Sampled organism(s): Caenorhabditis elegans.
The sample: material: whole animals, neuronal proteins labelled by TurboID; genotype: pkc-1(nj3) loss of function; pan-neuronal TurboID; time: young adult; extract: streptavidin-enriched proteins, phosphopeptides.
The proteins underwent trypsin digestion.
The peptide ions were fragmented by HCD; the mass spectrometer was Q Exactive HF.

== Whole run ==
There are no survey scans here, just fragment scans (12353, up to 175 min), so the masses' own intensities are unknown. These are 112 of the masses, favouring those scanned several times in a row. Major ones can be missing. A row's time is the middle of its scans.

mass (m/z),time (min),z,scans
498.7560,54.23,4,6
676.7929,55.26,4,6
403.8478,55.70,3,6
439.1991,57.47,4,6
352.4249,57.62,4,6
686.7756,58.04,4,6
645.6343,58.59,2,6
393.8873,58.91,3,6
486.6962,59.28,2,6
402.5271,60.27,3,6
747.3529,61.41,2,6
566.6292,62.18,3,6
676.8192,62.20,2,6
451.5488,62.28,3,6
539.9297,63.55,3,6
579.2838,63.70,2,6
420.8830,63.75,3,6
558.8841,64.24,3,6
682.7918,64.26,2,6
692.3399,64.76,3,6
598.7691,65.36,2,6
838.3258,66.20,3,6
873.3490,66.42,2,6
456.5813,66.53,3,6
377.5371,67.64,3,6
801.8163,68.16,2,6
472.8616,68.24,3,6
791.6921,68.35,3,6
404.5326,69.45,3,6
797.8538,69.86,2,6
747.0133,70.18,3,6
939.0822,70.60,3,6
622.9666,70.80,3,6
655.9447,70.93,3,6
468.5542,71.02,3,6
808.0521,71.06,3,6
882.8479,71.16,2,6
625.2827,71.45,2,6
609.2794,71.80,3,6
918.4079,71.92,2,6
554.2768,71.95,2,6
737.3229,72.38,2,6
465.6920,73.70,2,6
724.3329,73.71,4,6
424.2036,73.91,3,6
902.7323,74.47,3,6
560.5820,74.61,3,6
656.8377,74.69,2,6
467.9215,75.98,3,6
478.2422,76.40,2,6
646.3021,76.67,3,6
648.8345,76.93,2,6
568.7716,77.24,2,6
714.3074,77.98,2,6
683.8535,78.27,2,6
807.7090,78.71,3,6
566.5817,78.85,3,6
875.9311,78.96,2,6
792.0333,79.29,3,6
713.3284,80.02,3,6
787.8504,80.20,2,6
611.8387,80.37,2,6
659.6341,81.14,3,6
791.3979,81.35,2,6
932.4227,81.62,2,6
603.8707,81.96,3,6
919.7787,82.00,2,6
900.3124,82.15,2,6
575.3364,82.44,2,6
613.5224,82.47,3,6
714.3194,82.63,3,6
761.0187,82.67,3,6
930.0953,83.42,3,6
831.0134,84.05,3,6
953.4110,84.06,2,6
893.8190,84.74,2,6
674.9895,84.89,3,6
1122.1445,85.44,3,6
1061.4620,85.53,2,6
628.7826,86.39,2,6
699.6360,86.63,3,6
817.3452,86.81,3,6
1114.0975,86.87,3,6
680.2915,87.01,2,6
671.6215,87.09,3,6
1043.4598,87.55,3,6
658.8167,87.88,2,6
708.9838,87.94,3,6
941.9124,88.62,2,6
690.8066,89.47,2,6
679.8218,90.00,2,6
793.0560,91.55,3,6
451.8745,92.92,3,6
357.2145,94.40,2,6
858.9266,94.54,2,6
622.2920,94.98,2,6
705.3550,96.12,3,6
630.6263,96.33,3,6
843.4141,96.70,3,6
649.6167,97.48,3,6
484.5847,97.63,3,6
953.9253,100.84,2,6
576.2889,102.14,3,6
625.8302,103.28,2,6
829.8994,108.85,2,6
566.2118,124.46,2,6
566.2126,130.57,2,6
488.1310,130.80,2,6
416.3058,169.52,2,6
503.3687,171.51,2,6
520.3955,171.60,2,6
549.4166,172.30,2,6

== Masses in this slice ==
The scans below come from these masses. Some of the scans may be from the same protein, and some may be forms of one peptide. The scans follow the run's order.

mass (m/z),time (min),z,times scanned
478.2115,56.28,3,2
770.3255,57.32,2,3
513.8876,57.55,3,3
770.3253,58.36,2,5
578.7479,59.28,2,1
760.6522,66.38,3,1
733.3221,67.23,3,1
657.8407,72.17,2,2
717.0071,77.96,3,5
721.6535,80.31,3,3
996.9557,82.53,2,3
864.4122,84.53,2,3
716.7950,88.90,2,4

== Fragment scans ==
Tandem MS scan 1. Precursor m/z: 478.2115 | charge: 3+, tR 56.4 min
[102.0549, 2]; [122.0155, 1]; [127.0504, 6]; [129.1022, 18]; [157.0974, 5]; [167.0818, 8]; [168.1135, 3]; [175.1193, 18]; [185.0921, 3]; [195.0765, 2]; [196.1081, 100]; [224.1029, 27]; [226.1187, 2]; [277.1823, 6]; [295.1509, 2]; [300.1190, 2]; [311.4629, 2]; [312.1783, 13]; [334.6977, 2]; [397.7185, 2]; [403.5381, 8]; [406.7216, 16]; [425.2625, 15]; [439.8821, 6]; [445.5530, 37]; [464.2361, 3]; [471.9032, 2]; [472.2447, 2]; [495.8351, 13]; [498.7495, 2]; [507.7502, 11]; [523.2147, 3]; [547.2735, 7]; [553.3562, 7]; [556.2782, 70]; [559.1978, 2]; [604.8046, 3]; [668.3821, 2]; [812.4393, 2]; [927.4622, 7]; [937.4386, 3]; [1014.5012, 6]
Candidate: GS(+79.97)PPSDGSDKIHR - confident
From: Helix-loop-helix protein 30 (hlh-30, H2KZZ2)
Fragment annotation: 175.1193 -> y1 | 312.1783 -> y2 | 425.2625 -> y3 | 553.3562 -> y4 | 277.1823 -> y4(2+) | 668.3821 -> y5 | 334.6977 -> y5(2+) | 812.4393 -> y7 | 406.7216 -> y7(2+) | 927.4622 -> y8 | 464.2361 -> y8(2+) | 1014.5012 -> y9 | 507.7502 -> y9(2+) | 556.2782 -> y10(2+) | 604.8046 -> y11(2+) | 403.5381 -> y11(3+) | 295.1509 -> y2-NH3 | 397.7185 -> y7-H2O(2+) | 498.7495 -> y9-H2O(2+) | 547.2735 -> y10-H2O(2+) | 127.0504 -> b2-H3PO4 | 224.1029 -> b3-H3PO4 | 523.2147 -> b6-H3PO4 | 445.5530 -> p-H3PO4(3+) | 157.0974 -> PS-CO internal | 167.0818 -> PS-H2O internal | 185.0921 -> PS internal | 300.1190 -> PSD internal | 559.1978 -> PSDGSD internal

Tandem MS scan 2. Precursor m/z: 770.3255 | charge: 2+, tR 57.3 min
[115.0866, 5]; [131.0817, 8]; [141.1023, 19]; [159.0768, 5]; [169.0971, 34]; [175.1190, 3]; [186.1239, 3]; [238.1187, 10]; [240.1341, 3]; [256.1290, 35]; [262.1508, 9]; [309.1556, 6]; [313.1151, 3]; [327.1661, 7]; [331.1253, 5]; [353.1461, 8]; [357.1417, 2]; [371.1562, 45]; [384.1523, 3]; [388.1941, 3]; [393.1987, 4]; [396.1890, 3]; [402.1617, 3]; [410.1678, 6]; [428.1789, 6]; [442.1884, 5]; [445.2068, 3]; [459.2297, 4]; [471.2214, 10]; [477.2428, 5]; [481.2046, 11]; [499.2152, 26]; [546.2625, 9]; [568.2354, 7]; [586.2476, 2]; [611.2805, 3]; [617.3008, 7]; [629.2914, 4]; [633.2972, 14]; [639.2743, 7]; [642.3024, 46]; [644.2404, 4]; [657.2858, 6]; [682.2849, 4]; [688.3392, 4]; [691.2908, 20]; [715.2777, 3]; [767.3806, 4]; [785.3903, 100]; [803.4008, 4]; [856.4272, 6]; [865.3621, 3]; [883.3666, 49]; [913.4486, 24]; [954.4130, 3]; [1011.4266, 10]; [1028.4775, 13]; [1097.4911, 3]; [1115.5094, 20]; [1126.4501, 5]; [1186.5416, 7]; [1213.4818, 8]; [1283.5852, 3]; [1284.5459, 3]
Candidate: SAPASDGAPAAS(+79.97)AGSSR - tentative / SAPASDGAPAASAGS(+79.97)SR - tentative
These differ only in where the modification sits.
From: Protein LSM14 homolog car-1 (car-1, Q9XW17)
Fragment annotation (best match): 175.1190 -> y1 | 262.1508 -> y2 | 477.2428 -> y5 | 644.2404 -> y6 | 715.2777 -> y7 | 883.3666 -> y9 | 442.1884 -> y9(2+) | 954.4130 -> y10 | 1011.4266 -> y11 | 1126.4501 -> y12 | 1213.4818 -> y13 | 691.2908 -> y15(2+) | 159.0768 -> b2 | 256.1290 -> b3 | 327.1661 -> b4 | 586.2476 -> b7 | 657.2858 -> b8 | 388.1941 -> y4-H2O | 459.2297 -> y5-H2O | 546.2625 -> y6-H3PO4 | 617.3008 -> y7-H3PO4 | 688.3392 -> y8-H3PO4 | 785.3903 -> y9-H3PO4 | 865.3621 -> y9-H2O | 393.1987 -> y9-H3PO4(2+) | 856.4272 -> y10-H3PO4 | 913.4486 -> y11-H3PO4 | 1028.4775 -> y12-H3PO4 | 1115.5094 -> y13-H3PO4 | 1186.5416 -> y14-H3PO4 | 642.3024 -> y15-H3PO4(2+) | 682.2849 -> y15-H2O(2+) | 238.1187 -> b3-H2O | 309.1556 -> b4-H2O | 396.1890 -> b5-H2O | 568.2354 -> b7-H2O | 639.2743 -> b8-H2O | 131.0817 -> a2 | 629.2914 -> a8 | 141.1023 -> AP-CO internal | 169.0971 -> AP internal | 240.1341 -> APA internal | 331.1253 -> ASDG internal | 371.1562 -> PASD internal | 428.1789 -> PASDG internal | 499.2152 -> PASDGA internal

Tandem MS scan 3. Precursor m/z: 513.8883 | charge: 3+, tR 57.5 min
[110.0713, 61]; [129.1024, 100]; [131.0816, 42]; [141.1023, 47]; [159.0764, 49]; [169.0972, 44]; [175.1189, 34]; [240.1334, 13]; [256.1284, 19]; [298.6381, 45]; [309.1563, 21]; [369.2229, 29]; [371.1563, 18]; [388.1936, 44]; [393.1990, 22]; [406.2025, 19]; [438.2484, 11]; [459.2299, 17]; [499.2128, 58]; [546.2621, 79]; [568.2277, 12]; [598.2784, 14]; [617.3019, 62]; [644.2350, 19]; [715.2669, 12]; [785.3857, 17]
Candidate: SAPASDGAPAASAGS(+79.97)SR - tentative / SAPASDGAPAASAGSS(+79.97)R - tentative / SAPASDGAPAAS(+79.97)AGSSR - doubtful
These differ only in where the modification sits.
From: Protein LSM14 homolog car-1 (car-1, Q9XW17)
Fragment annotation (best match): 175.1189 -> y1 | 644.2350 -> y6 | 715.2669 -> y7 | 159.0764 -> b2 | 256.1284 -> b3 | 388.1936 -> y4-H3PO4 | 459.2299 -> y5-H3PO4 | 546.2621 -> y6-H3PO4 | 617.3019 -> y7-H3PO4 | 785.3857 -> y9-H3PO4 | 393.1990 -> y9-H3PO4(2+) | 309.1563 -> b4-H2O | 568.2277 -> b7-H2O | 131.0816 -> a2 | 141.1023 -> AP-CO internal | 169.0972 -> AP internal | 240.1334 -> APA internal | 371.1563 -> PASD internal | 499.2128 -> PASDGA internal

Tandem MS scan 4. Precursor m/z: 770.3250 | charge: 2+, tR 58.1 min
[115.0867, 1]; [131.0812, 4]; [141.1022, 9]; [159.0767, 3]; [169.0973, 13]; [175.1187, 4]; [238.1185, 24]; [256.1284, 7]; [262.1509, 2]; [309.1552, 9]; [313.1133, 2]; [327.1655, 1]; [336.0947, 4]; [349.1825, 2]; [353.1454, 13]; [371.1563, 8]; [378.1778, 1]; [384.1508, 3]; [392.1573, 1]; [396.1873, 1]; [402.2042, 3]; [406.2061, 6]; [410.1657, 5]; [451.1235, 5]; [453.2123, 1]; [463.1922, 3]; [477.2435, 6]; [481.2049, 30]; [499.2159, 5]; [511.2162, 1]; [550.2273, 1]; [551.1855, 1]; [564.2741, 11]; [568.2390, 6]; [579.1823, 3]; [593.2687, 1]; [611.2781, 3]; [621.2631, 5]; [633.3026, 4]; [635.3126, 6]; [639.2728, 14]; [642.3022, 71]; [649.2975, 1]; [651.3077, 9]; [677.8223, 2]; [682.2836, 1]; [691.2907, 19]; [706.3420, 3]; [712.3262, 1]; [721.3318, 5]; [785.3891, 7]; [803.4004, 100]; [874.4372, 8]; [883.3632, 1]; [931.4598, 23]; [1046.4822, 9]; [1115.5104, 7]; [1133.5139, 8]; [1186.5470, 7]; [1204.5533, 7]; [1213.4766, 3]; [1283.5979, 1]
Candidate: SAPAS(+79.97)DGAPAASAGSSR - confident
From: Protein LSM14 homolog car-1 (car-1, Q9XW17)
Fragment annotation: 175.1187 -> y1 | 262.1509 -> y2 | 349.1825 -> y3 | 406.2061 -> y4 | 477.2435 -> y5 | 564.2741 -> y6 | 635.3126 -> y7 | 706.3420 -> y8 | 803.4004 -> y9 | 402.2042 -> y9(2+) | 874.4372 -> y10 | 931.4598 -> y11 | 1046.4822 -> y12 | 1213.4766 -> y13 | 691.2907 -> y15(2+) | 159.0767 -> b2 | 256.1284 -> b3 | 327.1655 -> b4 | 785.3891 -> y9-H2O | 1115.5104 -> y13-H3PO4 | 1186.5470 -> y14-H3PO4 | 1283.5979 -> y15-H3PO4 | 642.3022 -> y15-H3PO4(2+) | 682.2836 -> y15-H2O(2+) | 677.8223 -> y16-H3PO4(2+) | 238.1185 -> b3-H2O | 309.1552 -> b4-H2O | 396.1873 -> b5-H3PO4 | 511.2162 -> b6-H3PO4 | 568.2390 -> b7-H3PO4 | 639.2728 -> b8-H3PO4 | 131.0812 -> a2 | 721.3318 -> p-H3PO4(2+) | 141.1022 -> AP-CO internal | 169.0973 -> AP internal | 336.0947 -> PAS(+79.97) internal | 451.1235 -> PAS(+79.97)D internal | 579.1823 -> PAS(+79.97)DGA internal

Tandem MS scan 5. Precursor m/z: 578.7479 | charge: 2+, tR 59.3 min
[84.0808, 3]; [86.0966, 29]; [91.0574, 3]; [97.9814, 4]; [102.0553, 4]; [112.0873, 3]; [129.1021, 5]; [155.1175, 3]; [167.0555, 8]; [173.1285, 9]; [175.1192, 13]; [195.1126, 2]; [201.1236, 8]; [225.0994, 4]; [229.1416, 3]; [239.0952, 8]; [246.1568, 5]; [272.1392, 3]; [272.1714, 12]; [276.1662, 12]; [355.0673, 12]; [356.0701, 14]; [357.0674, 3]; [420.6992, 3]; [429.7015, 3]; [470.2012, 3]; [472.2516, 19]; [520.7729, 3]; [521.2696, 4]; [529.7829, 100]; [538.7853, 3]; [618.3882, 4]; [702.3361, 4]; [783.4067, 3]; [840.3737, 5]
Candidate: LSSS(+79.97)TEPEAR - tentative / LSS(+79.97)STEPEAR - tentative
These differ only in where the modification sits.
From: Acetyl-CoA carboxylase (pod-2, H2L0M0)
Fragment annotation (best match): 175.1192 -> y1 | 246.1568 -> y2 | 472.2516 -> y4 | 702.3361 -> y6 | 201.1236 -> b2 | 429.7015 -> y8-H3PO4(2+) | 173.1285 -> a2 | 86.0966 -> Imm-L/I | 102.0553 -> Imm-E | 112.0873 -> Imm-R-NH3

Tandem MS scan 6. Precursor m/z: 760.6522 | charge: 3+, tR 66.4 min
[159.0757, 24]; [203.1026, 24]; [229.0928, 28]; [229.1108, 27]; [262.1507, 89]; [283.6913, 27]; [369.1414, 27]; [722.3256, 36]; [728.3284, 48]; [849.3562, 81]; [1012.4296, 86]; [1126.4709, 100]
Candidate: ASIDDRSS(+79.97)NKNYDEDVESR - tentative / ASIDDRS(+79.97)SNKNYDEDVESR - tentative / AS(+79.97)IDDRSSNKNYDEDVESR - doubtful
These differ only in where the modification sits.
From: BTB domain-containing protein (kvs-5, U4PLR3)
Fragment annotation (best match): 262.1507 -> y2 | 849.3562 -> y7 | 1012.4296 -> y8 | 1126.4709 -> y9 | 159.0757 -> b2 | 728.3284 -> b7-NH3

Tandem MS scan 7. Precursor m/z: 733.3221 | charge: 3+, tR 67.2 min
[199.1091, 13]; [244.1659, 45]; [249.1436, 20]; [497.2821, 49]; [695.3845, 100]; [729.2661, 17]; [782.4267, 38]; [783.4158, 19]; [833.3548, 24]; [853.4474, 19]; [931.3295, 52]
Candidate: RNS(+79.97)YGASDPTSEASPTPPQR - leaning / RNSY(+79.97)GASDPTSEASPTPPQR - doubtful / RNSYGAS(+79.97)DPTSEASPTPPQR - doubtful
These differ only in where the modification sits.
From: sn-1-specific diacylglycerol lipase (dagl-2, H2KY93)
Fragment annotation (best match): 497.2821 -> y4 | 249.1436 -> y4(2+) | 695.3845 -> y6 | 782.4267 -> y7 | 853.4474 -> y8 | 729.2661 -> b6 | 931.3295 -> b8 | 833.3548 -> b8-H3PO4 | 199.1091 -> PT internal

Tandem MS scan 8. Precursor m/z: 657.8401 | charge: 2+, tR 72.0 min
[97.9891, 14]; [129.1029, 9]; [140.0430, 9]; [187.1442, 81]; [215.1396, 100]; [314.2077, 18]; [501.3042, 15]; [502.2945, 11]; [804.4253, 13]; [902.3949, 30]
Candidate: TLVVYGT(+79.97)PEKK - fairly confident
From: 32 kDa beta-galactoside-binding lectin lec-3 (lec-3, Q09581)
Fragment annotation: 501.3042 -> y4 | 902.3949 -> y7 | 215.1396 -> b2 | 314.2077 -> b3 | 129.1029 -> y1-H2O | 804.4253 -> y7-H3PO4 | 187.1442 -> a2

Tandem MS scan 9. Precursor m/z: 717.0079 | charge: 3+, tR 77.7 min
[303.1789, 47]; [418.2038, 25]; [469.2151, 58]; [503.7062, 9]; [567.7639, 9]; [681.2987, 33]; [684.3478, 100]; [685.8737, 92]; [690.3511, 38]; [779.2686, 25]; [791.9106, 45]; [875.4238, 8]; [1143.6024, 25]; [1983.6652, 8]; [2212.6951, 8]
Candidate: RENS(+79.97)PDARPTVIISDDAGR - fairly confident
From: Transcription factor sma-9 (sma-9, Q7JM44)
Fragment annotation: 303.1789 -> y3 | 418.2038 -> y4 | 1143.6024 -> y11 | 685.8737 -> y13(2+) | 791.9106 -> y15(2+) | 875.4238 -> y16(2+) | 779.2686 -> b6 | 503.7062 -> b8(2+) | 469.2151 -> b4-H3PO4 | 681.2987 -> b6-H3PO4 | 684.3478 -> p-H3PO4(3+)

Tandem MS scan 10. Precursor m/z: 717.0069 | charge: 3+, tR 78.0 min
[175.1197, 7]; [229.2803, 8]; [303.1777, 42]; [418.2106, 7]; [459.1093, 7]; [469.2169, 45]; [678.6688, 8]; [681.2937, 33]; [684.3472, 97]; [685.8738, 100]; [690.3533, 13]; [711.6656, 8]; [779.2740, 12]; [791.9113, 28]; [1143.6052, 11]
Same precursor as scan 9 and at about the same time. Recurring here: that scan's b6, y3, y4, y11, y13(2+) and y15(2+).
Candidate: RENS(+79.97)PDARPTVIISDDAGR - fairly confident
From: Transcription factor sma-9 (sma-9, Q7JM44)
Fragment annotation: 175.1197 -> y1 | 303.1777 -> y3 | 418.2106 -> y4 | 1143.6052 -> y11 | 685.8738 -> y13(2+) | 791.9113 -> y15(2+) | 779.2740 -> b6 | 469.2169 -> b4-H3PO4 | 681.2937 -> b6-H3PO4 | 684.3472 -> p-H3PO4(3+)

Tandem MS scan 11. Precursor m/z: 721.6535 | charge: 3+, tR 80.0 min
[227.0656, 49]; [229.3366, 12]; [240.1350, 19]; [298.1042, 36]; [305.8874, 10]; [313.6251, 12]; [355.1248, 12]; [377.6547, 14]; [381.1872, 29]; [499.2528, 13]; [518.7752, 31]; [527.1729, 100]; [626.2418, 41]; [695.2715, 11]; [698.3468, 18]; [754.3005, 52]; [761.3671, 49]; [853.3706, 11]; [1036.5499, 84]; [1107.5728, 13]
Candidate: IY(+79.97)YKIEHNC(+57.02)TYS(+79.97)GKVK - doubtful / IY(+79.97)YKIEHNC(+57.02)T(+79.97)YSGKVK - doubtful / IYYKIEHNC(+57.02)T(+79.97)YS(+79.97)GKVK - doubtful / IYYKIEHNC(+57.02)TY(+79.97)S(+79.97)GKVK - doubtful
These differ only in where the modification sits.
From: TransThyretin-Related family domain (CELE_F17E9.2, O61524), if the peptide is right
Fragment annotation (best match): 761.3671 -> b5 | 381.1872 -> b5(2+)

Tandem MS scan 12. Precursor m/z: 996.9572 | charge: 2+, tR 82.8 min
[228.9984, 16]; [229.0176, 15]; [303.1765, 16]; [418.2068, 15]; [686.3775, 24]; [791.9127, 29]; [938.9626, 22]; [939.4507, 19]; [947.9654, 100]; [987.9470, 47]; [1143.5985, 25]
Against scan 10, this peptide measures about 156.10 Da lighter. The peaks in common include scan 10's y3, y4, y11 and y15(2+).
Candidate: ENS(+79.97)PDARPTVIISDDAGR - tentative
From: Transcription factor sma-9 (sma-9, Q7JM44), if the peptide is right
Fragment annotation: 303.1765 -> y3 | 418.2068 -> y4 | 1143.5985 -> y11 | 791.9127 -> y15(2+) | 947.9654 -> p-H3PO4(2+) | 987.9470 -> p-H2O(2+)

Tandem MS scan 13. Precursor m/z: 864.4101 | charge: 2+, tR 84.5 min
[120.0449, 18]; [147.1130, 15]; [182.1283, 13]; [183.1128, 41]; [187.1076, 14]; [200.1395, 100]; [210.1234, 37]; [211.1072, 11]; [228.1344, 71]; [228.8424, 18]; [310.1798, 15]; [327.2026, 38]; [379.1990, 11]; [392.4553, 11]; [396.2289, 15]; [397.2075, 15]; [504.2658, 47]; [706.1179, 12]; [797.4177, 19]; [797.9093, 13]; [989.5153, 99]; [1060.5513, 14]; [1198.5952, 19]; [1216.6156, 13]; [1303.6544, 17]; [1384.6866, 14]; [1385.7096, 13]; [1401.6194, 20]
Candidate: QVVSSS(+79.97)APTSSIDIEK - leaning / QVVSS(+79.97)SAPTSSIDIEK - doubtful
These differ only in where the modification sits.
From: Helix-loop-helix protein 30 (hlh-30, H2KZZ2)
Fragment annotation (best match): 147.1130 -> y1 | 504.2658 -> y4 | 989.5153 -> y9 | 1060.5513 -> y10 | 1401.6194 -> y13 | 228.1344 -> b2 | 327.2026 -> b3 | 1216.6156 -> y12-H3PO4 | 210.1234 -> b2-H2O | 211.1072 -> b2-NH3 | 310.1798 -> b3-NH3 | 396.2289 -> b4-H2O | 397.2075 -> b4-NH3 | 200.1395 -> a2 | 187.1076 -> VS internal

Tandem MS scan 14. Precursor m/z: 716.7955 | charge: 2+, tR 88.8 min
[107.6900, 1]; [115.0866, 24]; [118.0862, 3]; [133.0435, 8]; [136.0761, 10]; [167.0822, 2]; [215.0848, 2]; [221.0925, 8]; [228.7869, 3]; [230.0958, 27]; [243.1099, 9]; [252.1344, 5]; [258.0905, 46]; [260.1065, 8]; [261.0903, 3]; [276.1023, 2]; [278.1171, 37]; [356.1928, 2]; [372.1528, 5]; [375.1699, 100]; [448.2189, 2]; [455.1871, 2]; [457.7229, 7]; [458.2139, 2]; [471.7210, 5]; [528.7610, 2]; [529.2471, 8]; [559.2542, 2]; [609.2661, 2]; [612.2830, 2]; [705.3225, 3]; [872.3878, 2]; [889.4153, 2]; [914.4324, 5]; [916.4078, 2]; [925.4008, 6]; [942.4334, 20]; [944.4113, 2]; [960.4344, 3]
Candidate: YGINQETT(+79.97)APC(+57.02)V - leaning / YGINQET(+79.97)TAPC(+57.02)V - doubtful
These differ only in where the modification sits.
From: Caveolin-1 (cav-1, Q94051)
Fragment annotation (best match): 118.0862 -> y1 | 278.1171 -> y2 | 375.1699 -> y3 | 221.0925 -> b2 | 448.2189 -> b4 | 705.3225 -> b6 | 260.1065 -> y2-H2O | 529.2471 -> y5-H3PO4 | 559.2542 -> b5-NH3 | 960.4344 -> b9-H3PO4 | 230.0958 -> PC(+57.02)-CO internal | 243.1099 -> NQ internal | 258.0905 -> PC(+57.02) internal | 356.1928 -> INQ internal | 372.1528 -> NQE internal | 133.0435 -> Imm-C(cam) | 136.0761 -> Imm-Y

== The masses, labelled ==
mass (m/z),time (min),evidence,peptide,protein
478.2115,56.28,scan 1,GS(+79.97)PPSDGSDKIHR,hlh-30
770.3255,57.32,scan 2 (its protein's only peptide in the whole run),SAPASDGAPAAS(+79.97)AGSSR (site uncertain),car-1 (rests on one peptide)
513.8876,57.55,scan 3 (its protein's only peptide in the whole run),SAPASDGAPAASAGS(+79.97)SR (site uncertain),car-1 (rests on one peptide)
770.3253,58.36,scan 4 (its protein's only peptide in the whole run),SAPAS(+79.97)DGAPAASAGSSR,car-1 (rests on one peptide)
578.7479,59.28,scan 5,LSSS(+79.97)TEPEAR (site uncertain),pod-2
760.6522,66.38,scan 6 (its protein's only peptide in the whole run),ASIDDRSS(+79.97)NKNYDEDVESR (site uncertain),kvs-5 (rests on one peptide)
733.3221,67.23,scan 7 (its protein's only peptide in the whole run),RNS(+79.97)YGASDPTSEASPTPPQR (site uncertain),dagl-2 (rests on one peptide)
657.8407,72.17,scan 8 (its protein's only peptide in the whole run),TLVVYGT(+79.97)PEKK,lec-3 (rests on one peptide)
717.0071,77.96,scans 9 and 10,RENS(+79.97)PDARPTVIISDDAGR,sma-9
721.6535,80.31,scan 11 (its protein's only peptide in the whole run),IY(+79.97)YKIEHNC(+57.02)TYS(+79.97)GKVK (only a guess),"TransThyretin-Related family domain (O61524), if the peptide is right (rests on one peptide)"
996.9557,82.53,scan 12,ENS(+79.97)PDARPTVIISDDAGR (uncertain),"sma-9, if the peptide is right"
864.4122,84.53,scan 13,QVVSSS(+79.97)APTSSIDIEK (site uncertain),hlh-30
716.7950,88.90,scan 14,YGINQETT(+79.97)APC(+57.02)V (site uncertain),cav-1

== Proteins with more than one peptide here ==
- Scans 1 and 13: 2 peptides of Helix-loop-helix protein 30 (hlh-30, H2KZZ2). These scans cover residues 125-137 and 222-237 of its 524 residues.